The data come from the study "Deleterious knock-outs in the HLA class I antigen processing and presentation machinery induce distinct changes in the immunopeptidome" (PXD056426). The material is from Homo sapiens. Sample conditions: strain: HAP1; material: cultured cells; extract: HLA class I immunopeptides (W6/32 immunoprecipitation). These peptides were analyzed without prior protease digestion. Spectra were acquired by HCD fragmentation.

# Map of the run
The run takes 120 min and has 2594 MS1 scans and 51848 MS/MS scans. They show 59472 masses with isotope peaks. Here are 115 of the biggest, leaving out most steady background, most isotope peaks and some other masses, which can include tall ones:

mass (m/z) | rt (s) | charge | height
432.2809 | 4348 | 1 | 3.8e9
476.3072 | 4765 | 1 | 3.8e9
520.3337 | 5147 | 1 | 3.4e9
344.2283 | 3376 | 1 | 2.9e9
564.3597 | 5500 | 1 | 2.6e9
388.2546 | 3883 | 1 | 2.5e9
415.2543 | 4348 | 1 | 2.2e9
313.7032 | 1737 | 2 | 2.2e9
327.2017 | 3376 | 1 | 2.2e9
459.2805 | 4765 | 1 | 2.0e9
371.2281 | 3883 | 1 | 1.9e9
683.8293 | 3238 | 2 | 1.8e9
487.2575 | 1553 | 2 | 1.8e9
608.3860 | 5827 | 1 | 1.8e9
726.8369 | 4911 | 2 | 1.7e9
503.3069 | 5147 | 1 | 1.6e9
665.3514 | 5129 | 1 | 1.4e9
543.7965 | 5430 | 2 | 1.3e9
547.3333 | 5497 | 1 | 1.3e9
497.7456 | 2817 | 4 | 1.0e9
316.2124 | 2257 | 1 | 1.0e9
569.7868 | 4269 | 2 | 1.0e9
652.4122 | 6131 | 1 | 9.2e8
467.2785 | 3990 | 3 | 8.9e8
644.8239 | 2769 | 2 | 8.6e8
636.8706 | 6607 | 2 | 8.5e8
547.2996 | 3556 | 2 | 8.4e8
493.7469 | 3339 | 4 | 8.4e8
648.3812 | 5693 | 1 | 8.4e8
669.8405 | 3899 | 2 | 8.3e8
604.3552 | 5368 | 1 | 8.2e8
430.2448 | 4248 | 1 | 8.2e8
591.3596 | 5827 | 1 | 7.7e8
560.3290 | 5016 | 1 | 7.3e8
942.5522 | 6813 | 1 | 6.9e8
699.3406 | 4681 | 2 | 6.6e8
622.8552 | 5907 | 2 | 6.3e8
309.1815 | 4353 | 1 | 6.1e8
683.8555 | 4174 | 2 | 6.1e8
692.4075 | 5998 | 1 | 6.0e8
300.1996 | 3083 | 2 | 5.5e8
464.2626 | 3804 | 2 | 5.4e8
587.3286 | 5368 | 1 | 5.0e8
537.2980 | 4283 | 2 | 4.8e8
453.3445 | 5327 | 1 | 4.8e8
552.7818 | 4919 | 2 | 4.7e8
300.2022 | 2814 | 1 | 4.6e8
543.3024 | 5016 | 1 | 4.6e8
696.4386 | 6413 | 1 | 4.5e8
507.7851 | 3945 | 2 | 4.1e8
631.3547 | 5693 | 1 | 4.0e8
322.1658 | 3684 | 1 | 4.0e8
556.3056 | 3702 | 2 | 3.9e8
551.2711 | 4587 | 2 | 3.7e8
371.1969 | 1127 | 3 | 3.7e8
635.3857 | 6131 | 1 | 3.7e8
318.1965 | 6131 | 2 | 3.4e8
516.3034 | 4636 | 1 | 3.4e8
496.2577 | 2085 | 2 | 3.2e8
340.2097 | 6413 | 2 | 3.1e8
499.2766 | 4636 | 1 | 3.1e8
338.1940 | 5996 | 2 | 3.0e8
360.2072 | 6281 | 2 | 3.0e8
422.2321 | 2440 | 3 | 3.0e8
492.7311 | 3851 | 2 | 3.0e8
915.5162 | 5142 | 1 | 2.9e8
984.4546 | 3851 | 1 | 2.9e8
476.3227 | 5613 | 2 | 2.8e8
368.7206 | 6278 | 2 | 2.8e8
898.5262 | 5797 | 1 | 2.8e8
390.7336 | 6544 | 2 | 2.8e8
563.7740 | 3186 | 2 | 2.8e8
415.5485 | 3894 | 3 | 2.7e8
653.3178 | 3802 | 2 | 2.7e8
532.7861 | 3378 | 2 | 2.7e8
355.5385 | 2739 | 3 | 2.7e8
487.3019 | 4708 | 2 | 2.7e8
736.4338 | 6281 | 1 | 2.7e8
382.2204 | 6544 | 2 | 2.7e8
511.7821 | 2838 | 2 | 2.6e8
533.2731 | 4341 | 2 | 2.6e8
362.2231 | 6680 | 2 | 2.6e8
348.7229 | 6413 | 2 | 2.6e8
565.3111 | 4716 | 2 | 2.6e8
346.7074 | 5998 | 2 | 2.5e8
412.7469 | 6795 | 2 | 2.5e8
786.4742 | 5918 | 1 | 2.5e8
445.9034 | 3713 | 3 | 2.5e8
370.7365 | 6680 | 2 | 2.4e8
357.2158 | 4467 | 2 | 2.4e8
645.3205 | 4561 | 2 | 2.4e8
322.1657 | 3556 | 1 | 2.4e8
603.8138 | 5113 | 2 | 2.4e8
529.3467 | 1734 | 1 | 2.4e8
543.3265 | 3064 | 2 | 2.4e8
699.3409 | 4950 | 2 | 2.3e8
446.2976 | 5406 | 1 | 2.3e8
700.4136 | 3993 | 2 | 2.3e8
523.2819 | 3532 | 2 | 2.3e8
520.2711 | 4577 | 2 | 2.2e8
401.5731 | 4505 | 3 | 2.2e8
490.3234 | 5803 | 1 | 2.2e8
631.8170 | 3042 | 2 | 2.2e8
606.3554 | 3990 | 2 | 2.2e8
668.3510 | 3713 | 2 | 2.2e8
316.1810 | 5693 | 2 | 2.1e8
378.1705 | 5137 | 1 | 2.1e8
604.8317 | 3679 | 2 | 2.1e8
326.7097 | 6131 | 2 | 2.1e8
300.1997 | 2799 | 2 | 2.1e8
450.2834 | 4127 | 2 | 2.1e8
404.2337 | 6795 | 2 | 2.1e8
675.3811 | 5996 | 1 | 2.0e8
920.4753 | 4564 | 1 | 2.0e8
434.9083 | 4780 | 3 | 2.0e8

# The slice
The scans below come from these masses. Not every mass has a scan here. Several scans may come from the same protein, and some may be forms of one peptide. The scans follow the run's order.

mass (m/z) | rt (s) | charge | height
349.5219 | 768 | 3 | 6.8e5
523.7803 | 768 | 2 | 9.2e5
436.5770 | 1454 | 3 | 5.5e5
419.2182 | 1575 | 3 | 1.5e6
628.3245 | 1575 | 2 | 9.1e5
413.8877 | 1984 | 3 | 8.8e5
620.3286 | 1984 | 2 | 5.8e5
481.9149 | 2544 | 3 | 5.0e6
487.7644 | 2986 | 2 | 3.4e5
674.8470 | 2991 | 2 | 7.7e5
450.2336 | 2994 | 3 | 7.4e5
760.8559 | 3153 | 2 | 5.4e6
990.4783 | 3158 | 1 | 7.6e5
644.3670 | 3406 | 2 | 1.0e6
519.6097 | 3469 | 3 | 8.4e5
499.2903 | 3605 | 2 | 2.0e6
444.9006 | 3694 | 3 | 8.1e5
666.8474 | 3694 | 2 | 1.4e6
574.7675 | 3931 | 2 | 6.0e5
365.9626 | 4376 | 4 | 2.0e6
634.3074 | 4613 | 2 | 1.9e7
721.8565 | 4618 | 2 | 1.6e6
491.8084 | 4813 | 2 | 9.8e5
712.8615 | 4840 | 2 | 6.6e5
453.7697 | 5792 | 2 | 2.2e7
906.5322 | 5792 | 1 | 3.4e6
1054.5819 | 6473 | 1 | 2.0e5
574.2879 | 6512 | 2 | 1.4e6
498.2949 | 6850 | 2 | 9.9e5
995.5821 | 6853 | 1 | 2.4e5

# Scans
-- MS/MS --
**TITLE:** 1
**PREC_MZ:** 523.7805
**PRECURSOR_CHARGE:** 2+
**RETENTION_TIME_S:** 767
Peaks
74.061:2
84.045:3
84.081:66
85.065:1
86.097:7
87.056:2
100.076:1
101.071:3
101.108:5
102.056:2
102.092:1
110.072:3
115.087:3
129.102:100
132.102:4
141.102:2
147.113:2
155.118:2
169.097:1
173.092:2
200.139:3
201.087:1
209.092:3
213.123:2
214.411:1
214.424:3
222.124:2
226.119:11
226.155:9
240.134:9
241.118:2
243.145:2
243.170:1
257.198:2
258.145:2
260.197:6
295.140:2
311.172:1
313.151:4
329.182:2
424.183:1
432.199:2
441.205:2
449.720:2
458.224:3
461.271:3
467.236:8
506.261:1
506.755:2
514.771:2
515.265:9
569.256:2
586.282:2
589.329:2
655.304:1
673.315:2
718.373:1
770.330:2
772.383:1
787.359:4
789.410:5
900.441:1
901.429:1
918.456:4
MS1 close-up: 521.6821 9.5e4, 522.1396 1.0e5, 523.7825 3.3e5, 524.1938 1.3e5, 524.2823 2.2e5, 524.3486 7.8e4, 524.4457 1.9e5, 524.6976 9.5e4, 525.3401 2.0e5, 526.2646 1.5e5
Assignment: KEAEQSNKL, probability 99%
Protein: Zinc finger protein 318 (ZNF318, Q5VUA4)
Identified fragments:
* 132.102 = y1 +L
* 260.197 = y2 +K
* 461.271 = y4 +SN
* 589.329 = y5 +Q
* 718.373 = y6 +E
* 789.410 = y7 +A
* 918.456 = y8 +E
* 258.145 = b2 +KE
* 329.182 = b3 +A
* 458.224 = b4 +E
* 586.282 = b5 +Q
* 673.315 = b6 +S
* 787.359 = b7 +N
* 243.170 = y2-NH3
* 772.383 = y7-NH3
* 900.441 = y8-H2O
* 901.429 = y8-NH3
* 240.134 = b2-H2O
* 241.118 = b2-NH3
* 311.172 = b3-H2O
* 569.256 = b5-NH3
* 655.304 = b6-H2O
* 770.330 = b7-NH3
* 449.720 = b8-NH3(2+)
* 101.108 = a1
* 514.771 = parent-H2O(2+)
* 515.265 = parent-NH3(2+)
* 84.045 = imm E-H2O
* 84.081 = imm K-NH3
* 86.097 = imm L/I
* 87.056 = imm N
* 101.071 = imm Q
* 102.056 = imm E

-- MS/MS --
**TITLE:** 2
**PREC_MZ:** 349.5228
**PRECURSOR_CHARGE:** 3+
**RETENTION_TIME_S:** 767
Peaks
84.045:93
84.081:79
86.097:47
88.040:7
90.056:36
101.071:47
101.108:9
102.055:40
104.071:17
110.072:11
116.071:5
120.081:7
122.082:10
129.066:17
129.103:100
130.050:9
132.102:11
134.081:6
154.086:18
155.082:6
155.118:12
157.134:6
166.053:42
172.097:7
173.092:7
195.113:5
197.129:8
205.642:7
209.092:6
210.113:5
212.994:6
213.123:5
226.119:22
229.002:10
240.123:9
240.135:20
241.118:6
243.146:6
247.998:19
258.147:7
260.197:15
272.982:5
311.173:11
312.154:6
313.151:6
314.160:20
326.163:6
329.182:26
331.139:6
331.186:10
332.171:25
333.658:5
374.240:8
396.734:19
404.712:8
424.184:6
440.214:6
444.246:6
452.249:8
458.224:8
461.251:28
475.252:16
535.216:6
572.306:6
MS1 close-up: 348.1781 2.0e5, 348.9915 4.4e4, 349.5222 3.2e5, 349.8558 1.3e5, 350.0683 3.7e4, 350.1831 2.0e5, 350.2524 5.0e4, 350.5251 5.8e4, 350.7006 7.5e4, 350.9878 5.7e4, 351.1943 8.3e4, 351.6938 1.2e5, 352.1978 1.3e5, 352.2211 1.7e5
Same neutral mass as scan 1, at another charge and at about the same time. Recurring here: scan 1's b2, b3, b4, y1 and y2.
Assignment: KEAEQSNKL, probability 99%
Protein: Zinc finger protein 318 (ZNF318, Q5VUA4)
Identified fragments:
* 132.102 = y1 +L
* 260.197 = y2 +K
* 374.240 = y3 +N
* 258.147 = b2 +KE
* 329.182 = b3 +A
* 458.224 = b4 +E
* 444.246 = y4-NH3
* 572.306 = y5-NH3
* 240.135 = b2-H2O
* 241.118 = b2-NH3
* 311.173 = b3-H2O
* 312.154 = b3-NH3
* 440.214 = b4-H2O
* 101.108 = a1
* 84.045 = imm E-H2O
* 84.081 = imm K-NH3
* 86.097 = imm L/I
* 101.071 = imm Q
* 102.055 = imm E

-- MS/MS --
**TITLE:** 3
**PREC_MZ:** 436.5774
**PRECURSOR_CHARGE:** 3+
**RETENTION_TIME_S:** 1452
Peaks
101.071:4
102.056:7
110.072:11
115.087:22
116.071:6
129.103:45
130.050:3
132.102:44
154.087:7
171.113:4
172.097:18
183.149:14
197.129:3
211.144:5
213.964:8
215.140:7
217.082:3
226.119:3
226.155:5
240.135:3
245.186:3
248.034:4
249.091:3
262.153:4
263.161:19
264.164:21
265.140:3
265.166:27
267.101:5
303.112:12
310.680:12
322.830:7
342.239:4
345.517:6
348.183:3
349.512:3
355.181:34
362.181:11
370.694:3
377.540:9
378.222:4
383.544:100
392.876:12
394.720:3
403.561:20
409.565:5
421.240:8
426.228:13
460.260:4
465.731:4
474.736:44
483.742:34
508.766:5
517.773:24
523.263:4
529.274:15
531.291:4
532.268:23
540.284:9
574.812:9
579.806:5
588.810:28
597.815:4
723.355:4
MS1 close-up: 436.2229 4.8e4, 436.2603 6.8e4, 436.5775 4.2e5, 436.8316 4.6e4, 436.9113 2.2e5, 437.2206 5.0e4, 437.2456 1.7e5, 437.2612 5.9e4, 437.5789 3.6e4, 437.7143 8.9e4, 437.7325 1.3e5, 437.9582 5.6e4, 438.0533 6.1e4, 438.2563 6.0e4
Assignment: REKDGHKDPLL, probability 99%
Protein: Zinc finger protein 318 (ZNF318, Q5VUA4)
Identified fragments:
* 132.102 = y1 +L
* 245.186 = y2 +L
* 342.239 = y3 +P
* 529.274 = b4
* 265.140 = b4(2+)
* 723.355 = b6 +GH
* 362.181 = b6(2+)
* 426.228 = b7(2+) +K
* 483.742 = b8(2+) +D
* 532.268 = b9(2+) +P
* 588.810 = b10(2+) +L
* 474.736 = b8-H2O(2+)
* 523.263 = b9-H2O(2+)
* 579.806 = b10-H2O(2+)
* 102.056 = imm E
* 110.072 = imm H

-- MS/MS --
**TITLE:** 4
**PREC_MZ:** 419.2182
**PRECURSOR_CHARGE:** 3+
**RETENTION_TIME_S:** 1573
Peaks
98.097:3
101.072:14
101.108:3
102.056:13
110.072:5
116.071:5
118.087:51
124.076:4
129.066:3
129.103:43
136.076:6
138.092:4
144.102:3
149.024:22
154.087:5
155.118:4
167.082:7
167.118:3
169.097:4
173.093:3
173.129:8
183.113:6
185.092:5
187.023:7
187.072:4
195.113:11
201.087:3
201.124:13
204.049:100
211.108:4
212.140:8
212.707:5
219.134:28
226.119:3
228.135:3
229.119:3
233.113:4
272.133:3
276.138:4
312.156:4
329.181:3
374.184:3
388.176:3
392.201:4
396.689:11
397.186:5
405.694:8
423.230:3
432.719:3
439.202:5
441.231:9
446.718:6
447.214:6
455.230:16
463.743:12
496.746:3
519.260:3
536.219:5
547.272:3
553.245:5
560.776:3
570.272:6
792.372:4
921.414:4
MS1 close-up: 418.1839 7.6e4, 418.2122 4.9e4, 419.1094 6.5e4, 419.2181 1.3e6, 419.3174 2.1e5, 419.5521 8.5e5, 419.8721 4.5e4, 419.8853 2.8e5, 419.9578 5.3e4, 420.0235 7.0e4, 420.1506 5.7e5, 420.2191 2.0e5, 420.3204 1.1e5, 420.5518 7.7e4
Assignment: KM(+15.99)YNKEVQTV, probability 99%
Protein: Lysine-specific demethylase 9 (RSBN1, Q5VWQ0)
Identified fragments:
* 118.087 = y1 +V
* 219.134 = y2 +T
* 276.138 = b2 +KM(+15.99)
* 439.202 = b3 +Y
* 553.245 = b4 +N
* 405.694 = b6(2+) +KE
* 455.230 = b7(2+) +V
* 519.260 = b8(2+) +Q
* 201.124 = y2-H2O
* 329.181 = y3-H2O
* 212.140 = b2-CH4SO
* 536.219 = b4-NH3
* 792.372 = b6-H2O
* 396.689 = b6-H2O(2+)
* 397.186 = b6-NH3(2+)
* 446.718 = b7-NH3(2+)
* 560.776 = b9-H2O(2+)
* 101.108 = a1
* 101.072 = imm Q
* 102.056 = imm E
* 136.076 = imm Y

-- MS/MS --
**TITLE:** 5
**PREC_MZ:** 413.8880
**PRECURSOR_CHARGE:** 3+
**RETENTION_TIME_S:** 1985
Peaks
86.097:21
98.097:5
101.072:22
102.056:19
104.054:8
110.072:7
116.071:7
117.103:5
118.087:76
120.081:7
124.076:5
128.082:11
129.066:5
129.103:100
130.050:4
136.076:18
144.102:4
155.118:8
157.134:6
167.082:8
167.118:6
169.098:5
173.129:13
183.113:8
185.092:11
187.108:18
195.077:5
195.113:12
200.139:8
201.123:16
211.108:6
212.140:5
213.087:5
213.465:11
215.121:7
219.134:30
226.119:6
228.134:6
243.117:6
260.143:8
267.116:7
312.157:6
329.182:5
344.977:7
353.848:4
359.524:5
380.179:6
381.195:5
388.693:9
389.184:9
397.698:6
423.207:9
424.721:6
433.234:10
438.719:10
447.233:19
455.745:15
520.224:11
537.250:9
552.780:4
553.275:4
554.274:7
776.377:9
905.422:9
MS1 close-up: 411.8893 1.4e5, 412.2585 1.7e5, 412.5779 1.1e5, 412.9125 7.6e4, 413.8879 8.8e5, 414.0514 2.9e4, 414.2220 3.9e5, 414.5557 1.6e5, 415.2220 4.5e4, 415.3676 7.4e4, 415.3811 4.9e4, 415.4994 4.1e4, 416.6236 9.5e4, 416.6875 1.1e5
Relative to scan 4, this peptide measures about 15.99 Da lighter. Shared peaks include scan 4's y1 and y2. Shifted by that mass, divided by the ion's charge: scan 4's b2 to 260.143, b3 to 423.207, b4 to 537.250, b6(2+) to 397.698, b7(2+) to 447.233.
Assignment: KMYNKEVQTV, probability 99%
Protein: Lysine-specific demethylase 9 (RSBN1, Q5VWQ0)
Identified fragments:
* 118.087 = y1 +V
* 219.134 = y2 +T
* 260.143 = b2 +KM
* 423.207 = b3 +Y
* 537.250 = b4 +N
* 397.698 = b6(2+) +KE
* 447.233 = b7(2+) +V
* 201.123 = y2-H2O
* 329.182 = y3-H2O
* 243.117 = b2-NH3
* 520.224 = b4-NH3
* 776.377 = b6-H2O
* 388.693 = b6-H2O(2+)
* 389.184 = b6-NH3(2+)
* 438.719 = b7-NH3(2+)
* 552.780 = b9-H2O(2+)
* 553.275 = b9-NH3(2+)
* 101.072 = imm Q
* 102.056 = imm E
* 104.054 = imm M
* 136.076 = imm Y

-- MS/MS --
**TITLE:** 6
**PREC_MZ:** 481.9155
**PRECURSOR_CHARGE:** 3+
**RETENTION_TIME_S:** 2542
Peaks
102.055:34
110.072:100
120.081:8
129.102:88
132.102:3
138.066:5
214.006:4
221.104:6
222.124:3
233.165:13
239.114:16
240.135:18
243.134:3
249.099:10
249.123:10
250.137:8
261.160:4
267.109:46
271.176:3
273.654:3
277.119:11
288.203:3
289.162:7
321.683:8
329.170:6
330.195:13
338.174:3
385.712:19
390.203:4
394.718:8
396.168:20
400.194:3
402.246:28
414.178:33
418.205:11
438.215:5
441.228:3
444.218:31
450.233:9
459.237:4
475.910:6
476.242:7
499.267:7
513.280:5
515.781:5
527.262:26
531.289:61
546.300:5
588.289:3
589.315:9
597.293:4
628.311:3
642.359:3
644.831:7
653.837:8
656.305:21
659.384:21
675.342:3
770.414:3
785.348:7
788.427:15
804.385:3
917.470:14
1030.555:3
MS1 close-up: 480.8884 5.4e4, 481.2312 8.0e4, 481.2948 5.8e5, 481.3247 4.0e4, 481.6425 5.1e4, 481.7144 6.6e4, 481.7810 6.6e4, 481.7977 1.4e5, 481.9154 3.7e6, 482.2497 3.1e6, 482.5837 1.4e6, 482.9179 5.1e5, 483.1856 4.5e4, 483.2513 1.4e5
Assignment: HEFIEEKENRL, probability 99%
Protein: Anaphase-promoting complex subunit 1 (ANAPC1, Q9H1A4)
Identified fragments:
* 132.102 = y1 +L
* 288.203 = y2 +R
* 402.246 = y3 +N
* 531.289 = y4 +E
* 659.384 = y5 +K
* 330.195 = y5(2+)
* 788.427 = y6 +E
* 394.718 = y6(2+)
* 917.470 = y7 +E
* 459.237 = y7(2+)
* 1030.555 = y8 +I
* 515.781 = y8(2+)
* 589.315 = y9(2+) +F
* 653.837 = y10(2+) +E
* 267.109 = b2 +HE
* 414.178 = b3 +F
* 527.262 = b4 +I
* 656.305 = b5 +E
* 785.348 = b6 +E
* 271.176 = y2-NH3
* 513.280 = y4-H2O
* 642.359 = y5-NH3
* 321.683 = y5-NH3(2+)
* 770.414 = y6-H2O
* 385.712 = y6-H2O(2+)
* 450.233 = y7-H2O(2+)
* 644.831 = y10-H2O(2+)
* 249.099 = b2-H2O
* 396.168 = b3-H2O
* 239.114 = a2
* 499.267 = a4
* 628.311 = a5
* 475.910 = parent-H2O(3+)
* 476.242 = parent-NH3(3+)
* 233.165 = internal FI-CO
* 243.134 = internal IE
* 249.123 = internal EF-CO
* 261.160 = internal FI
* 277.119 = internal EF
* 390.203 = internal EFI
* 400.194 = internal ENR
* 102.055 = imm E
* 110.072 = imm H
* 120.081 = imm F

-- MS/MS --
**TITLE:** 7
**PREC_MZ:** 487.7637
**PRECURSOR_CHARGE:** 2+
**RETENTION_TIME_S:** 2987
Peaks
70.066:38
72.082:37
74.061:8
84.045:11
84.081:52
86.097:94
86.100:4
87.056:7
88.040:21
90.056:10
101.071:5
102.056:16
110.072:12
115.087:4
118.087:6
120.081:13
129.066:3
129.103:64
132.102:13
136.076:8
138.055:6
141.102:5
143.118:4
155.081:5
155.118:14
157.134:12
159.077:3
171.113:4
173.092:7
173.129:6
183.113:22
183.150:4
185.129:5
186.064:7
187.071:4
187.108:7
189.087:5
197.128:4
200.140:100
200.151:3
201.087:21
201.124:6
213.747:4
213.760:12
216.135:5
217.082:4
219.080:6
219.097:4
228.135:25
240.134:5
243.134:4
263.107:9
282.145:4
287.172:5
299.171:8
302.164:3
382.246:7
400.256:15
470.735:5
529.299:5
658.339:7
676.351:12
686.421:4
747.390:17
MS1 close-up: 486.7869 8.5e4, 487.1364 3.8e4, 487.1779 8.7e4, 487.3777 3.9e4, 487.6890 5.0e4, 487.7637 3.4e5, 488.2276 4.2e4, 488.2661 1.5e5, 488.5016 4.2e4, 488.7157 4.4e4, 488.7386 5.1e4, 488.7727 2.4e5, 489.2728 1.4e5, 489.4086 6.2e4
Assignment: QVALKSEEA, probability 45%; alternatively NLASKIEEA, probability 15%
More than one sequence is compatible with the scan.
Identified fragments (best match):
* 90.056 = y1 +A
* 219.097 = y2 +E
* 676.351 = y6
* 747.390 = y7 +A
* 228.135 = b2 +QV
* 299.171 = b3 +A
* 201.087 = y2-H2O
* 658.339 = y6-H2O
* 282.145 = b3-NH3
* 101.071 = a1
* 200.140 = a2
* 143.118 = internal VA-CO
* 157.134 = internal AL-CO
* 171.113 = internal VA
* 185.129 = internal AL
* 189.087 = internal SE-CO
* 216.135 = internal KS
* 217.082 = internal SE
* 400.256 = internal ALKS
* 72.082 = imm V
* 84.045 = imm E-H2O
* 84.081 = imm K-NH3
* 86.097 = imm L/I
* 102.056 = imm E

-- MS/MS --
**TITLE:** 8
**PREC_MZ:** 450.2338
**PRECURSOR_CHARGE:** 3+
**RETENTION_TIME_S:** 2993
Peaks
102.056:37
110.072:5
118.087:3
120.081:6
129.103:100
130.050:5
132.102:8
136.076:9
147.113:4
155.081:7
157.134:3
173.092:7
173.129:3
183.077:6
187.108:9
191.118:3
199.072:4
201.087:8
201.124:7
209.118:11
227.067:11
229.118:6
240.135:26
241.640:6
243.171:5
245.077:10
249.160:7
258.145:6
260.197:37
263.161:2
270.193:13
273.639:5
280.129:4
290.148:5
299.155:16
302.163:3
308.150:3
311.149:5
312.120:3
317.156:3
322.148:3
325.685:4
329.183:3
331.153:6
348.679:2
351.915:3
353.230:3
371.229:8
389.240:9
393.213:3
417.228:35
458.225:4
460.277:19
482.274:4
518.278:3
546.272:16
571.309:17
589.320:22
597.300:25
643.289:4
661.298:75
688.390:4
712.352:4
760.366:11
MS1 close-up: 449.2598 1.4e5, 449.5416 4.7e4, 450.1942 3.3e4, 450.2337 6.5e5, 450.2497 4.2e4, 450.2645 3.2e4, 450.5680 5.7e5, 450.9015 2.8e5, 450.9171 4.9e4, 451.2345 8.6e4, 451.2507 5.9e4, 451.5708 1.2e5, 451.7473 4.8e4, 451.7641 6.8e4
Assignment: RLM(+15.99)EDVEAEKL, probability 99%
Protein: Inactive glycosyltransferase 25 family member 3 (CERCAM, Q5T4B2)
Identified fragments:
* 132.102 = y1 +L
* 260.197 = y2 +K
* 389.240 = y3 +E
* 460.277 = y4 +A
* 589.320 = y5 +E
* 688.390 = y6 +V
* 270.193 = b2 +RL
* 417.228 = b3 +M(+15.99)
* 209.118 = b3(2+)
* 546.272 = b4 +E
* 273.639 = b4(2+)
* 661.298 = b5 +D
* 331.153 = b5(2+)
* 760.366 = b6 +V
* 243.171 = y2-NH3
* 371.229 = y3-H2O
* 571.309 = y5-H2O
* 353.230 = b3-CH4SO
* 482.274 = b4-CH4SO
* 597.300 = b5-CH4SO
* 643.289 = b5-H2O
* 322.148 = b5-H2O(2+)
* 518.278 = a4
* 173.092 = internal EA-CO
* 183.077 = internal EA-H2O
* 201.087 = internal EA
* 201.124 = internal VE-CO
* 227.067 = internal ED-H2O
* 229.118 = internal VE
* 240.135 = internal EK-H2O
* 245.077 = internal ED
* 258.145 = internal EK
* 329.183 = internal AEK
* 458.225 = internal EAEK
* 102.056 = imm E

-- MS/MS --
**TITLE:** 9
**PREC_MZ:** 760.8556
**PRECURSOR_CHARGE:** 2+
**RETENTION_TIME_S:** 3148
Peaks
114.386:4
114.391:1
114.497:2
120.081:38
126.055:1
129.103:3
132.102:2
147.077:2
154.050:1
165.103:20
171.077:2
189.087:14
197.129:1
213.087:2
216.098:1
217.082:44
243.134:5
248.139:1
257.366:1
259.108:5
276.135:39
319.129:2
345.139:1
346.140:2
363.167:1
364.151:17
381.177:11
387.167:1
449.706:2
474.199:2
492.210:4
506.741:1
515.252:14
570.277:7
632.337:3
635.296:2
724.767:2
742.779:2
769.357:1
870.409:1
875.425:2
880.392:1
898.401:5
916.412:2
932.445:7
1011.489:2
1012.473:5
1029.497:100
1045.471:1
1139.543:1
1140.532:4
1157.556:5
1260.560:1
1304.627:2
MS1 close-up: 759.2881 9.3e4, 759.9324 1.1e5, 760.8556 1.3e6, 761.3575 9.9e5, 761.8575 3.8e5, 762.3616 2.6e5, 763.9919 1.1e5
Assignment: SEFQPGNERSQEL, probability 99%
Protein: Nuclear receptor corepressor 2 (NCOR2, Q9Y618)
Identified fragments:
* 132.102 = y1 +L
* 632.337 = y5
* 875.425 = y7 +NE
* 932.445 = y8 +G
* 1029.497 = y9 +P
* 515.252 = y9(2+)
* 1157.556 = y10 +Q
* 1304.627 = y11 +F
* 217.082 = b2 +SE
* 364.151 = b3 +F
* 492.210 = b4 +Q
* 1045.471 = b9
* 1260.560 = b11 +SQ
* 243.134 = y2-H2O
* 1011.489 = y9-H2O
* 1012.473 = y9-NH3
* 506.741 = y9-NH3(2+)
* 1139.543 = y10-H2O
* 1140.532 = y10-NH3
* 570.277 = y10-H2O(2+)
* 346.140 = b3-H2O
* 474.199 = b4-H2O
* 189.087 = a2
* 216.098 = internal SQ
* 248.139 = internal FQ-CO
* 276.135 = internal FQ
* 345.139 = internal SQE
* 120.081 = imm F

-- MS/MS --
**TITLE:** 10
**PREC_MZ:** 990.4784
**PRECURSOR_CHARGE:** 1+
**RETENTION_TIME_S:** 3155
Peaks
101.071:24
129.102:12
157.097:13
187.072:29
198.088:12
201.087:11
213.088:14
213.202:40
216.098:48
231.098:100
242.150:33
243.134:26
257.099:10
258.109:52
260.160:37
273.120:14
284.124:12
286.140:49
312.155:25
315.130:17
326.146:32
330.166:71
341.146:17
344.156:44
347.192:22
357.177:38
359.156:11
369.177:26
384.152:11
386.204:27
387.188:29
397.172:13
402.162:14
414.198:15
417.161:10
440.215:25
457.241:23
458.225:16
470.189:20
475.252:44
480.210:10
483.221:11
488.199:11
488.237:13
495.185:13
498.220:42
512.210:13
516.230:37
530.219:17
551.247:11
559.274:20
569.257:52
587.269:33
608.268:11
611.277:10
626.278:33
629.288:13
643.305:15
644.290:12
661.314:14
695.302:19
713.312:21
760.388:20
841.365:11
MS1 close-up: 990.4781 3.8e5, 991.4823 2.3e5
Assignment: TEADAVGSQL, probability 45%; alternatively TEADAVSGQL, probability 25%
These differ by one swap of neighbours.
Identified fragments (best match):
* 260.160 = y2 +QL
* 347.192 = y3 +S
* 760.388 = y8
* 231.098 = b2 +TE
* 417.161 = b4 +AD
* 488.199 = b5 +A
* 587.269 = b6 +V
* 644.290 = b7 +G
* 242.150 = y2-H2O
* 386.204 = y4-H2O
* 470.189 = b5-H2O
* 569.257 = b6-H2O
* 626.278 = b7-H2O
* 713.312 = b8-H2O
* 841.365 = b9-H2O
* 559.274 = a6
* 258.109 = internal ADA
* 273.120 = internal GSQ
* 286.140 = internal DAV
* 357.177 = internal ADAV
* 101.071 = imm Q

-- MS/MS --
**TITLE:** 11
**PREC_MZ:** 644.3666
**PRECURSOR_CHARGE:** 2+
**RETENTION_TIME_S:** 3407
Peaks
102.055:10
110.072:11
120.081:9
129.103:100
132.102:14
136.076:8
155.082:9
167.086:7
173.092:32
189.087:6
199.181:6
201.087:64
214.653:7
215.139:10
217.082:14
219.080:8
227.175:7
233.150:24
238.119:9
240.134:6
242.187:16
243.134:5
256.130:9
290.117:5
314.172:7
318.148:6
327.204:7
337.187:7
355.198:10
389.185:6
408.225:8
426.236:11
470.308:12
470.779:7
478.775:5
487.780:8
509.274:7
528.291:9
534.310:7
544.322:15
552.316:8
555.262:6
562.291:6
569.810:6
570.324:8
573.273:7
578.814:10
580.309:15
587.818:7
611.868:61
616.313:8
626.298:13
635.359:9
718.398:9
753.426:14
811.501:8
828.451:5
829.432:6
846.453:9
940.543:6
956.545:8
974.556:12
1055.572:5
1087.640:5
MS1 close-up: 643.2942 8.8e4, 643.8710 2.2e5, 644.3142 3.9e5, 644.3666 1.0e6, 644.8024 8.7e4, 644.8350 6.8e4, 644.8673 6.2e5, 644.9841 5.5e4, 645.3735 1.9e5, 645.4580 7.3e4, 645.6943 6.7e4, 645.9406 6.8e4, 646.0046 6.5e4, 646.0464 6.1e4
Assignment: AELKQKIEDTL, probability 99%
Protein: Cyanocobalamin reductase / alkylcobalamin dealkylase (MMACHC, Q9Y4U1)
Identified fragments:
* 132.102 = y1 +L
* 233.150 = y2 +T
* 718.398 = y6
* 846.453 = y7 +Q
* 974.556 = y8 +K
* 487.780 = y8(2+)
* 1087.640 = y9 +L
* 544.322 = y9(2+)
* 201.087 = b2 +AE
* 314.172 = b3 +L
* 570.324 = b5 +KQ
* 811.501 = b7 +KI
* 940.543 = b8 +E
* 470.779 = b8(2+)
* 1055.572 = b9 +D
* 528.291 = b9(2+)
* 578.814 = b10(2+) +T
* 215.139 = y2-H2O
* 828.451 = y7-H2O
* 829.432 = y7-NH3
* 956.545 = y8-H2O
* 478.775 = y8-H2O(2+)
* 552.316 = b5-H2O
* 569.810 = b10-H2O(2+)
* 173.092 = a2
* 635.359 = parent-H2O(2+)
* 102.055 = imm E

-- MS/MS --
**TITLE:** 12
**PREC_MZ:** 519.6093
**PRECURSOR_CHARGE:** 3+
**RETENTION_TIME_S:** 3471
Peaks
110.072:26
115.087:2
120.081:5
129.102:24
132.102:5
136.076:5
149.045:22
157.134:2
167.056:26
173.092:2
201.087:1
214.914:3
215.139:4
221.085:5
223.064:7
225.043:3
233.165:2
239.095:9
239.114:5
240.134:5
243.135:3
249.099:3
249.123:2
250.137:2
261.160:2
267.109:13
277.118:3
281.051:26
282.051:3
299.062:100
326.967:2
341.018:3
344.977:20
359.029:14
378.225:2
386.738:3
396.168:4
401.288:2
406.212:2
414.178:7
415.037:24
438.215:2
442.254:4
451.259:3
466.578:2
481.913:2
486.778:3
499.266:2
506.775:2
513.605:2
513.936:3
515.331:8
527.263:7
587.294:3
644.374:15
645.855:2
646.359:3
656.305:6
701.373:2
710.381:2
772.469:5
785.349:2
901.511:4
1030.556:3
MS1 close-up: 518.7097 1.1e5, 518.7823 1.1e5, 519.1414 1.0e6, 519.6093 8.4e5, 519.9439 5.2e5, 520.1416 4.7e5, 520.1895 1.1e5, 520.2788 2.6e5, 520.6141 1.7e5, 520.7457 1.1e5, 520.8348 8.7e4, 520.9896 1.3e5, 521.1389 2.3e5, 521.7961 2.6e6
Compared with scan 6, this peptide measures about 113.08 Da heavier. The peaks in common include scan 6's b2, b3, b4, b5, b6 and y1. Shifted by that mass, divided by the ion's charge: scan 6's y2 to 401.288 (y3 here), y3 to 515.331 (y4 here), y4 to 644.374 (y5 here), y5 to 772.469 (y6 here), y5(2+) to 386.738 (y6(2+) here).
Assignment: HEFIEEKENRLL, probability 99%
Protein: Anaphase-promoting complex subunit 1 (ANAPC1, Q9H1A4)
Identified fragments:
* 132.102 = y1 +L
* 401.288 = y3 +RL
* 515.331 = y4 +N
* 644.374 = y5 +E
* 772.469 = y6 +K
* 386.738 = y6(2+)
* 901.511 = y7 +E
* 451.259 = y7(2+)
* 1030.556 = y8 +E
* 645.855 = y10(2+) +FI
* 710.381 = y11(2+) +E
* 267.109 = b2 +HE
* 414.178 = b3 +F
* 527.263 = b4 +I
* 656.305 = b5 +E
* 785.349 = b6 +E
* 378.225 = y6-NH3(2+)
* 442.254 = y7-H2O(2+)
* 506.775 = y8-H2O(2+)
* 701.373 = y11-H2O(2+)
* 249.099 = b2-H2O
* 396.168 = b3-H2O
* 239.114 = a2
* 499.266 = a4
* 513.605 = parent-H2O(3+)
* 513.936 = parent-NH3(3+)
* 110.072 = imm H
* 120.081 = imm F
* 646.359 = y10(2+)+i

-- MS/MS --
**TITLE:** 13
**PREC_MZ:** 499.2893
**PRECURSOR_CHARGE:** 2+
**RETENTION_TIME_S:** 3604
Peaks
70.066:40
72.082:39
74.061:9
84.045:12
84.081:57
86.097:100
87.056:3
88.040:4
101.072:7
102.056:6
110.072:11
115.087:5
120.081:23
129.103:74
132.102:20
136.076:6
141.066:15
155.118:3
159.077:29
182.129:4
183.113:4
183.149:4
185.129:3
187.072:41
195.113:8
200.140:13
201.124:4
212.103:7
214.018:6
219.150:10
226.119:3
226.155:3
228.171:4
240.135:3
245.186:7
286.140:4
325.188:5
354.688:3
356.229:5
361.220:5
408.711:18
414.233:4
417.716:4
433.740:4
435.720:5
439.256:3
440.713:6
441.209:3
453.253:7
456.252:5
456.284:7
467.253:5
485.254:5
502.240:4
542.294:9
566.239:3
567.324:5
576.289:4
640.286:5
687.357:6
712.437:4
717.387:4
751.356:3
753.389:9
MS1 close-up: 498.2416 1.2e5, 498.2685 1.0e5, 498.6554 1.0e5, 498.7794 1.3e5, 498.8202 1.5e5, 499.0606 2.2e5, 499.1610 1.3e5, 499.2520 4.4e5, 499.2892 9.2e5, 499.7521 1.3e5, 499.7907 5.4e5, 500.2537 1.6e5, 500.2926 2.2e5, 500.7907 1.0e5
Assignment: GEVKQPNLL, probability 99%
Protein: Zinc finger protein 318 (ZNF318, Q5VUA4)
Identified fragments:
* 132.102 = y1 +L
* 245.186 = y2 +L
* 456.284 = y4 +PN
* 712.437 = y6 +KQ
* 187.072 = b2 +GE
* 286.140 = b3 +V
* 414.233 = b4 +K
* 542.294 = b5 +Q
* 753.389 = b7 +PN
* 433.740 = b8(2+) +L
* 439.256 = y4-NH3
* 159.077 = a2
* 212.103 = internal PN
* 226.119 = internal QP
* 228.171 = internal VK
* 325.188 = internal PNL
* 356.229 = internal VKQ
* 70.066 = imm P
* 72.082 = imm V
* 84.045 = imm E-H2O
* 84.081 = imm K-NH3
* 86.097 = imm L/I
* 87.056 = imm N
* 101.072 = imm Q
* 102.056 = imm E

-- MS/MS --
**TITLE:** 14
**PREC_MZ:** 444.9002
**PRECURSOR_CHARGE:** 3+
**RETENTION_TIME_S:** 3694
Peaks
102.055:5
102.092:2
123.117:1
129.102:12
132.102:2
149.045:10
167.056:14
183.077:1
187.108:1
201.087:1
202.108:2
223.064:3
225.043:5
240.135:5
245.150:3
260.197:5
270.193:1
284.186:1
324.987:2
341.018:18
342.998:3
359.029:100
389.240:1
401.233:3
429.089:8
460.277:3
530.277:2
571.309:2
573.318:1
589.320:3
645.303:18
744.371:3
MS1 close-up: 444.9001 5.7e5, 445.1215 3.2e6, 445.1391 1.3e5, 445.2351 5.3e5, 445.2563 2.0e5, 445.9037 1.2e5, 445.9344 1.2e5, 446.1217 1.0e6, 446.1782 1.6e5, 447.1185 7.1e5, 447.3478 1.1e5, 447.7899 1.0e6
Against scan 8, the neutral mass is about 16.00 Da lighter. Recurring here: scan 8's b2, y1, y2, y3, y4 and y5. Shifted by that mass: that scan's b3 to 401.233, b4 to 530.277, b5 to 645.303, b6 to 744.371.
Assignment: RLMEDVEAEKL, probability 99%
Protein: Inactive glycosyltransferase 25 family member 3 (CERCAM, Q5T4B2)
Identified fragments:
* 132.102 = y1 +L
* 260.197 = y2 +K
* 389.240 = y3 +E
* 460.277 = y4 +A
* 589.320 = y5 +E
* 270.193 = b2 +RL
* 401.233 = b3 +M
* 530.277 = b4 +E
* 645.303 = b5 +D
* 744.371 = b6 +V
* 571.309 = y5-H2O
* 102.055 = imm E

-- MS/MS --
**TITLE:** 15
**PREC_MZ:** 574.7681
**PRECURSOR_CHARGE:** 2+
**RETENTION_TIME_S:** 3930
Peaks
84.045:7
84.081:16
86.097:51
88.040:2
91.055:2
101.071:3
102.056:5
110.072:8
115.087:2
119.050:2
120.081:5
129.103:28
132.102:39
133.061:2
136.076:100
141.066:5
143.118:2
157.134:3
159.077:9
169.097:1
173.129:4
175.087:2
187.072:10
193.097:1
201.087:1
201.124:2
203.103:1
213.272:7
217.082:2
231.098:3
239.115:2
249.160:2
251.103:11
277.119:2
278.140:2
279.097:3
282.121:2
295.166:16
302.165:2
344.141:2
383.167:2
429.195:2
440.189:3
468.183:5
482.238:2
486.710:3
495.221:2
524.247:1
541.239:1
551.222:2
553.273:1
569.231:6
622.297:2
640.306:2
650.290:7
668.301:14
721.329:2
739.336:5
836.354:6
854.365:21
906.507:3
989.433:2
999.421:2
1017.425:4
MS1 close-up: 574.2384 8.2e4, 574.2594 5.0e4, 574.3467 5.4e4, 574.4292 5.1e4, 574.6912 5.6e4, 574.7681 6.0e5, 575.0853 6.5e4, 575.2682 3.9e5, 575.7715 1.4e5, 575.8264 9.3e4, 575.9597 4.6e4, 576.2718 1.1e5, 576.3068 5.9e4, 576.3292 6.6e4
Assignment: GESGHTVADYL, probability 99%
Protein: Dual specificity tyrosine-phosphorylation-regulated kinase 1A (DYRK1A, Q13627)
Identified fragments:
* 132.102 = y1 +L
* 295.166 = y2 +Y
* 187.072 = b2 +GE
* 468.183 = b5 +SGH
* 569.231 = b6 +T
* 668.301 = b7 +V
* 739.336 = b8 +A
* 854.365 = b9 +D
* 1017.425 = b10 +Y
* 551.222 = b6-H2O
* 650.290 = b7-H2O
* 721.329 = b8-H2O
* 836.354 = b9-H2O
* 999.421 = b10-H2O
* 159.077 = a2
* 440.189 = a5
* 541.239 = a6
* 640.306 = a7
* 989.433 = a10
* 173.129 = internal TV-CO
* 201.124 = internal TV
* 217.082 = internal ES
* 239.115 = internal HT
* 251.103 = internal DY-CO
* 279.097 = internal DY
* 282.121 = internal SGH
* 383.167 = internal SGHT
* 84.045 = imm E-H2O
* 86.097 = imm L/I
* 88.040 = imm D
* 102.056 = imm E
* 110.072 = imm H
* 136.076 = imm Y

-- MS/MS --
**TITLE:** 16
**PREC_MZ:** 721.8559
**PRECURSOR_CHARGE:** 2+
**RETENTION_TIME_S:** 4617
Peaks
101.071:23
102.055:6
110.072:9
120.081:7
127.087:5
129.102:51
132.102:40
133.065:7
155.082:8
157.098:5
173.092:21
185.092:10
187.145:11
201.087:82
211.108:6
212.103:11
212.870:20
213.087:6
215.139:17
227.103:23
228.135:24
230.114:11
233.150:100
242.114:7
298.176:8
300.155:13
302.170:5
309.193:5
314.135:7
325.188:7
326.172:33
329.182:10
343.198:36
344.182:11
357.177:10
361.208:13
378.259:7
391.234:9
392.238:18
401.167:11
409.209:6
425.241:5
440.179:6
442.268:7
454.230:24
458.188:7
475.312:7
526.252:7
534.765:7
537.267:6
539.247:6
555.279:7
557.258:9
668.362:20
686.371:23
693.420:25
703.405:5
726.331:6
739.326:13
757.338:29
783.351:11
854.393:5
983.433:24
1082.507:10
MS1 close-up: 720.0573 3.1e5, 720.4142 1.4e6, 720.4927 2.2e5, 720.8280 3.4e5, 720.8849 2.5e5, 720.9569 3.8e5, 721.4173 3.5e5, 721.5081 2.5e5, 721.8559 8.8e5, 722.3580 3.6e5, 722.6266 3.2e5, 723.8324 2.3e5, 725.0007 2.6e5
Assignment: AEVGPSSEPEVQTL, probability 99%
Protein: Protein transport protein Sec16A (SEC16A, O15027)
Identified fragments:
* 132.102 = y1 +L
* 233.150 = y2 +T
* 361.208 = y3 +Q
* 686.371 = y6 +PEV
* 201.087 = b2 +AE
* 300.155 = b3 +V
* 357.177 = b4 +G
* 454.230 = b5 +P
* 757.338 = b8 +SSE
* 854.393 = b9 +P
* 983.433 = b10 +E
* 1082.507 = b11 +V
* 215.139 = y2-H2O
* 343.198 = y3-H2O
* 344.182 = y3-NH3
* 442.268 = y4-H2O
* 668.362 = y6-H2O
* 739.326 = b8-H2O
* 173.092 = a2
* 329.182 = a4
* 127.087 = internal GP-CO
* 129.102 = internal VG-CO
* 155.082 = internal GP
* 157.098 = internal VG
* 185.092 = internal PS
* 212.103 = internal QT-H2O
* 227.103 = internal EP
* 228.135 = internal VQ
* 230.114 = internal QT
* 242.114 = internal GPS
* 314.135 = internal SEP
* 326.172 = internal PEV
* 401.167 = internal PSSE
* 555.279 = internal PEVQT
* 101.071 = imm Q
* 102.055 = imm E

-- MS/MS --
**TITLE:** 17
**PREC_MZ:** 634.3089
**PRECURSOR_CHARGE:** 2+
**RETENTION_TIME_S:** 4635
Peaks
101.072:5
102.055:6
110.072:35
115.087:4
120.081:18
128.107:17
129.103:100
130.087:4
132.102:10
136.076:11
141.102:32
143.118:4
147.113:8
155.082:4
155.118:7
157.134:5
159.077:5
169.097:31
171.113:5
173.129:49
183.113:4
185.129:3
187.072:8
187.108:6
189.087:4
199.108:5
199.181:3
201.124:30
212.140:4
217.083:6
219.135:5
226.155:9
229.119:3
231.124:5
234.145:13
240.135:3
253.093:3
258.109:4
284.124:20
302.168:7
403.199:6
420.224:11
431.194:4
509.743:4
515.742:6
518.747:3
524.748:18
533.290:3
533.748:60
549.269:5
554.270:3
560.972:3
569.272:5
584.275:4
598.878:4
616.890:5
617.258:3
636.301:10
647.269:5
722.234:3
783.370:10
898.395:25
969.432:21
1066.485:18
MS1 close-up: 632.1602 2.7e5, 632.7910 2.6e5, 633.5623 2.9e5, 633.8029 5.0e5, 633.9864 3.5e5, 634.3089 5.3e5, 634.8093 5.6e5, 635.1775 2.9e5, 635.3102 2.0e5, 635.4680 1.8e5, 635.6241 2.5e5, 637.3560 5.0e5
Assignment: no peptide assigned

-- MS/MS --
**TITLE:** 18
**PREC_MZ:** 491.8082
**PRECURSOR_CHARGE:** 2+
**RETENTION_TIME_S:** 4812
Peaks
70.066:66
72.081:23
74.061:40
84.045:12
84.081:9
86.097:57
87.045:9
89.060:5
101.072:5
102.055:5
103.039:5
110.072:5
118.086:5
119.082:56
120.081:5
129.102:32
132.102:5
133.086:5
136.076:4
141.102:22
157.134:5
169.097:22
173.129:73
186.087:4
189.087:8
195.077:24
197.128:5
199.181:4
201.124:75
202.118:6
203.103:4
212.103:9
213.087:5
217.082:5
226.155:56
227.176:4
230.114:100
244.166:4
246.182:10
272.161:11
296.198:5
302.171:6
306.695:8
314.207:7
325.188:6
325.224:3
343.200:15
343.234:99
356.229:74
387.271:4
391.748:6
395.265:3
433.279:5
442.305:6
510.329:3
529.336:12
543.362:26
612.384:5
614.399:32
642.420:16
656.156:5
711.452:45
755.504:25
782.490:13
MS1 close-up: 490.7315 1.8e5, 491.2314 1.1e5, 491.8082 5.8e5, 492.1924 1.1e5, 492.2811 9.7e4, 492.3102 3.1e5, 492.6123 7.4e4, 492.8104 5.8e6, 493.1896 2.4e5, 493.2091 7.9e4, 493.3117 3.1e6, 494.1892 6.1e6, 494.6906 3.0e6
Assignment: SLAPAGVIRV, probability 99%
Protein: T-cell leukemia homeobox protein 3 (TLX3, O43711)
Identified fragments:
* 118.086 = y1 +V
* 387.271 = y3 +IR
* 543.362 = y5 +GV
* 614.399 = y6 +A
* 711.452 = y7 +P
* 356.229 = y7(2+)
* 782.490 = y8 +A
* 391.748 = y8(2+)
* 201.124 = b2 +SL
* 272.161 = b3 +A
* 173.129 = a2
* 244.166 = a3
* 141.102 = internal AP-CO
* 169.097 = internal AP
* 325.188 = internal PAGV
* 70.066 = imm P
* 72.081 = imm V
* 86.097 = imm L/I

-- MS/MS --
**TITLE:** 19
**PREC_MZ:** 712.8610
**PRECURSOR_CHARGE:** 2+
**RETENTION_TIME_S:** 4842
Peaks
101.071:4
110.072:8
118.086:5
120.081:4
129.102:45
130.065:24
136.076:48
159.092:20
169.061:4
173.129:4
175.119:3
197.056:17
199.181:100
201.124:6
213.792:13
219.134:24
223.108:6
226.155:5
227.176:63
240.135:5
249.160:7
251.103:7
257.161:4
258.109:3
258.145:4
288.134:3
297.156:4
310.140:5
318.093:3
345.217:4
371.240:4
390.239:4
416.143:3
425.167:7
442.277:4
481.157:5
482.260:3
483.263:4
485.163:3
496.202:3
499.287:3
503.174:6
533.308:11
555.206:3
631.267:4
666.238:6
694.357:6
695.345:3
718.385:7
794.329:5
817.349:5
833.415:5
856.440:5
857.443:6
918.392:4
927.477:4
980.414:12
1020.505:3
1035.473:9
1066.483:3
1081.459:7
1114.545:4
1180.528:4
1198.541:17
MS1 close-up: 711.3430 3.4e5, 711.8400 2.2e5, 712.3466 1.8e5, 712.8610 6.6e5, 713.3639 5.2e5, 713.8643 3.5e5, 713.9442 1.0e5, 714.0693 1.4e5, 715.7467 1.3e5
Assignment: ILYSDDGQKWTV, probability 99%
Protein: Discoidin, CUB and LCCL domain-containing protein 2 (DCBLD2, Q96PD2)
Identified fragments:
* 118.086 = y1 +V
* 219.134 = y2 +T
* 533.308 = y4 +KW
* 718.385 = y6 +GQ
* 833.415 = y7 +D
* 1035.473 = y9 +SD
* 1198.541 = y10 +Y
* 227.176 = b2 +IL
* 390.239 = b3 +Y
* 1020.505 = b9
* 201.124 = y2-H2O
* 1180.528 = y10-H2O
* 199.181 = a2
* 223.108 = internal YS-CO
* 251.103 = internal YS
* 257.161 = internal QK
* 288.134 = internal WT
* 318.093 = internal SDD
* 416.143 = internal DDGQ
* 481.157 = internal YSDD
* 101.071 = imm Q
* 136.076 = imm Y
* 159.092 = imm W

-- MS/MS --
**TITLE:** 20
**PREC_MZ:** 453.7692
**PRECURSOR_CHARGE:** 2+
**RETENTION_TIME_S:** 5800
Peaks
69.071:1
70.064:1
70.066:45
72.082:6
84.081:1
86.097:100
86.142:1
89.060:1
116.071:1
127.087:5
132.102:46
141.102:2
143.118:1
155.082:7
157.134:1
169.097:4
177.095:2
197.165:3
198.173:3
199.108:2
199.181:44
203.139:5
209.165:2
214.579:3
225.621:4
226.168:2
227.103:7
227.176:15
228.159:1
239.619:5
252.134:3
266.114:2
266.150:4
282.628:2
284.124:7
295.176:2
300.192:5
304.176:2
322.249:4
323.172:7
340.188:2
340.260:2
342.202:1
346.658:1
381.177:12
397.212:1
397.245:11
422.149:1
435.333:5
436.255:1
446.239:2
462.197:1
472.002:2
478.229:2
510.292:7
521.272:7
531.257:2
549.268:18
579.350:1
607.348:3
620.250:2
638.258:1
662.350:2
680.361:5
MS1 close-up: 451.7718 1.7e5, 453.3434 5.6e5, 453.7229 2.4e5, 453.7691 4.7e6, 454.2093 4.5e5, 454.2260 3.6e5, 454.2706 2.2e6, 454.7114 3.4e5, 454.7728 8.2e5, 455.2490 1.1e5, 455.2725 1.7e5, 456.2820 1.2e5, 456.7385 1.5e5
Assignment: LLPEGPPAI, probability 85%
Protein: Homocysteine-responsive endoplasmic reticulum-resident ubiquitin-like domain member 1 protein (HERPUD1, Q15011)
Identified fragments:
* 132.102 = y1 +I
* 203.139 = y2 +A
* 300.192 = y3 +P
* 397.245 = y4 +P
* 680.361 = y7 +PEG
* 227.176 = b2 +LL
* 510.292 = b5 +PEG
* 607.348 = b6 +P
* 662.350 = y7-H2O
* 209.165 = b2-H2O
* 199.181 = a2
* 579.350 = a6
* 127.087 = internal GP-CO
* 141.102 = internal PA-CO
* 155.082 = internal GP
* 169.097 = internal PA
* 199.108 = internal PE-CO
* 227.103 = internal PE
* 252.134 = internal GPP
* 266.114 = internal PEG-H2O
* 266.150 = internal PPA
* 284.124 = internal PEG
* 323.172 = internal GPPA
* 340.188 = internal LPE
* 381.177 = internal PEGP
* 478.229 = internal PEGPP
* 549.268 = internal PEGPPA
* 70.066 = imm P
* 86.097 = imm L/I

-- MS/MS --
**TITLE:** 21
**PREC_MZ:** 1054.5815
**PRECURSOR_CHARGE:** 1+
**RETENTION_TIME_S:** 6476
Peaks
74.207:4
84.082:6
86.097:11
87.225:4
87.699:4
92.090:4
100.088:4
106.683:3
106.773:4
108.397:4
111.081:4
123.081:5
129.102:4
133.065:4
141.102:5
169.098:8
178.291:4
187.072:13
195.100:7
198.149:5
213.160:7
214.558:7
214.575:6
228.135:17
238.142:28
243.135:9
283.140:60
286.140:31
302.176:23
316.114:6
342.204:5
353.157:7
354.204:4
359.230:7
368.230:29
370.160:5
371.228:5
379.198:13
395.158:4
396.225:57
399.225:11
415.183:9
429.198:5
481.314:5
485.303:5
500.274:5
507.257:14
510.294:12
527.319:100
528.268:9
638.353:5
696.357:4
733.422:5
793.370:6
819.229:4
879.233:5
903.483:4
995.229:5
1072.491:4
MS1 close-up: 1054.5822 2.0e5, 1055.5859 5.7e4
Assignment: GEVLEPANLL, probability 99%
Protein: V-type proton ATPase subunit D (ATP6V1D, Q9Y5K8)
Identified fragments:
* 359.230 = y3 +NLL
* 527.319 = y5 +PA
* 187.072 = b2 +GE
* 286.140 = b3 +V
* 399.225 = b4 +L
* 528.268 = b5 +E
* 696.357 = b7 +PA
* 510.294 = y5-NH3
* 638.353 = y6-H2O
* 793.370 = b8-NH3
* 371.228 = a4
* 500.274 = a5
* 283.140 = internal PAN
* 342.204 = internal EVL
* 396.225 = internal PANL
* 86.097 = imm L/I

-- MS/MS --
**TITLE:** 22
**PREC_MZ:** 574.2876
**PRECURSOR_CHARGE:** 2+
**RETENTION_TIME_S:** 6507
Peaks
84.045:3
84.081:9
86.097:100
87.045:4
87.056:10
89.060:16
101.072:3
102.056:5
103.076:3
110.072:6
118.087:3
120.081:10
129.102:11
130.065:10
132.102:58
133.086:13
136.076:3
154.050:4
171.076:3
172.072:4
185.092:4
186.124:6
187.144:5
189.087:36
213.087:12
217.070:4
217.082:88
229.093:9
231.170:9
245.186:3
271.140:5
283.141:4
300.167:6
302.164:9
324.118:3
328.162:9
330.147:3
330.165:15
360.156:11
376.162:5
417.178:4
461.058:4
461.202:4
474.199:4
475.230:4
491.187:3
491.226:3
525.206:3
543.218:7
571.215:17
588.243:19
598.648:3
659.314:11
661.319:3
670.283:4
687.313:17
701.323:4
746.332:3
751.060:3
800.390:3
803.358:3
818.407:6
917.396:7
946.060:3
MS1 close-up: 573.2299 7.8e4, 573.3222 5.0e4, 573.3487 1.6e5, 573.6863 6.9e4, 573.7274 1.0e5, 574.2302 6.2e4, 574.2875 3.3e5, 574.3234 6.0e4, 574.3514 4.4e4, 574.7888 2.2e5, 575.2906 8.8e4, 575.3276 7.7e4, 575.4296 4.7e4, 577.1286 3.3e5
Assignment: SELPDFGGNVL, probability 99%
Protein: Protein transport protein Sec16A (SEC16A, O15027)
Identified fragments:
* 132.102 = y1 +L
* 231.170 = y2 +V
* 818.407 = y8
* 217.082 = b2 +SE
* 330.165 = b3 +L
* 746.332 = b7
* 803.358 = b8 +G
* 917.396 = b9 +N
* 800.390 = y8-H2O
* 189.087 = a2
* 172.072 = internal GN
* 185.092 = internal PD-CO
* 213.087 = internal PD
* 229.093 = internal GGN
* 271.140 = internal GNV
* 328.162 = internal GGNV
* 360.156 = internal PDF
* 376.162 = internal FGGN
* 417.178 = internal PDFG
* 474.199 = internal PDFGG
* 588.243 = internal PDFGGN
* 84.045 = imm E-H2O
* 86.097 = imm L/I
* 87.056 = imm N
* 102.056 = imm E
* 120.081 = imm F

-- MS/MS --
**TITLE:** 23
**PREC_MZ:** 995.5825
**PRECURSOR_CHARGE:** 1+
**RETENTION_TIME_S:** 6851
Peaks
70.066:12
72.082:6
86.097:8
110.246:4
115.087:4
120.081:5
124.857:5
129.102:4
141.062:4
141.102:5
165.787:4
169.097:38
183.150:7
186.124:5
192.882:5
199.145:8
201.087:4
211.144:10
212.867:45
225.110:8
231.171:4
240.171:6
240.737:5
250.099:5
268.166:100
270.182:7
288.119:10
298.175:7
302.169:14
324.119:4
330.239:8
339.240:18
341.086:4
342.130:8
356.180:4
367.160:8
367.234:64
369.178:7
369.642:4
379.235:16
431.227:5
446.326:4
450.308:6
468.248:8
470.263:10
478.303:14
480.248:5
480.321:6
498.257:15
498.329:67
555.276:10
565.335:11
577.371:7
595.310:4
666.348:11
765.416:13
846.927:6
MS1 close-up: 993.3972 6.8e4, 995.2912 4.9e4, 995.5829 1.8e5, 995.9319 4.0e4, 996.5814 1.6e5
Assignment: AESPLPAVVL, probability 99%
Protein: Inactive glycosyltransferase 25 family member 3 (CERCAM, Q5T4B2)
Identified fragments:
* 231.171 = y2 +VL
* 330.239 = y3 +V
* 498.329 = y5 +PA
* 201.087 = b2 +AE
* 288.119 = b3 +S
* 498.257 = b5 +PL
* 595.310 = b6 +P
* 666.348 = b7 +A
* 765.416 = b8 +V
* 480.248 = b5-H2O
* 470.263 = a5
* 268.166 = internal PAV
* 270.182 = internal AVV
* 298.175 = internal SPL
* 367.234 = internal PAVV
* 379.235 = internal PLPA
* 478.303 = internal PLPAV
* 577.371 = internal PLPAVV
* 70.066 = imm P
* 72.082 = imm V
* 86.097 = imm L/I

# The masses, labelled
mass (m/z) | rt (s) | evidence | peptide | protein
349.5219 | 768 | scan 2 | KEAEQSNKL | ZNF318
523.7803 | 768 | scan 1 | KEAEQSNKL | ZNF318
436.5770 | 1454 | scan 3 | REKDGHKDPLL | ZNF318
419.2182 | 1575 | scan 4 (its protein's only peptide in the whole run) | KM(+15.99)YNKEVQTV | RSBN1 (rests on one peptide)
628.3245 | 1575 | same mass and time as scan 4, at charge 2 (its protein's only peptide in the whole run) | KM(+15.99)YNKEVQTV | RSBN1 (rests on one peptide)
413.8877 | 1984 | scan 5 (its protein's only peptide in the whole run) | KMYNKEVQTV | RSBN1 (rests on one peptide)
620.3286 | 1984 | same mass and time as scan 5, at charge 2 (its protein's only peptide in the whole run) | KMYNKEVQTV | RSBN1 (rests on one peptide)
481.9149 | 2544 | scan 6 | HEFIEEKENRL | ANAPC1
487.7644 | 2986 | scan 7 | QVALKSEEA (only a guess) | -
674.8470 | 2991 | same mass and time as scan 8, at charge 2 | RLM(+15.99)EDVEAEKL | CERCAM
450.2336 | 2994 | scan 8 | RLM(+15.99)EDVEAEKL | CERCAM
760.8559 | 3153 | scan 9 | SEFQPGNERSQEL | NCOR2
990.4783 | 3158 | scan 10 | TEADAVGSQL (only a guess) | -
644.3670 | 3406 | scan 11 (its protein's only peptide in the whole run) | AELKQKIEDTL | MMACHC (rests on one peptide)
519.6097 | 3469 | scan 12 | HEFIEEKENRLL | ANAPC1
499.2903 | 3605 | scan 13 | GEVKQPNLL | ZNF318
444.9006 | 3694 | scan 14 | RLMEDVEAEKL | CERCAM
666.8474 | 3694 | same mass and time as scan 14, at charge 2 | RLMEDVEAEKL | CERCAM
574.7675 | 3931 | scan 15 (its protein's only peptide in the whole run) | GESGHTVADYL | DYRK1A (rests on one peptide)
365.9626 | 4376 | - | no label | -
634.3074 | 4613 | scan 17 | no label | -
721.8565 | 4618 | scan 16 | AEVGPSSEPEVQTL | SEC16A
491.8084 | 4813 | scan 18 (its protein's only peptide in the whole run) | SLAPAGVIRV | TLX3 (rests on one peptide)
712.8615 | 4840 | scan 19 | ILYSDDGQKWTV | DCBLD2
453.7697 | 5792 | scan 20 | LLPEGPPAI | HERPUD1
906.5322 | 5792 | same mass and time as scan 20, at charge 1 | LLPEGPPAI | HERPUD1
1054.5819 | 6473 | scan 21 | GEVLEPANLL | ATP6V1D
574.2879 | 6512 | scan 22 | SELPDFGGNVL | SEC16A
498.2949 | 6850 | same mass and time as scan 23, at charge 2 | AESPLPAVVL | CERCAM
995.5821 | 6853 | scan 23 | AESPLPAVVL | CERCAM

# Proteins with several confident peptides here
- Scans 1, 2, 3 and 13: 3 peptides of Zinc finger protein 318 (ZNF318, Q5VUA4). These scans cover residues 932-942, 1821-1829 and 1833-1841 of its 2279 residues.
- Scans 6 and 12: 2 peptides of Anaphase-promoting complex subunit 1 (ANAPC1, Q9H1A4). These scans cover residues 1060-1071 of its 1944 residues.
- Scans 8, 14 and 23: 2 peptides of Inactive glycosyltransferase 25 family member 3 (CERCAM, Q5T4B2). These scans cover residues 26-35 and 429-439 of its 595 residues.
- Scans 16 and 22: 2 peptides of Protein transport protein Sec16A (SEC16A, O15027). These scans cover residues 142-155 and 729-739 of its 2357 residues.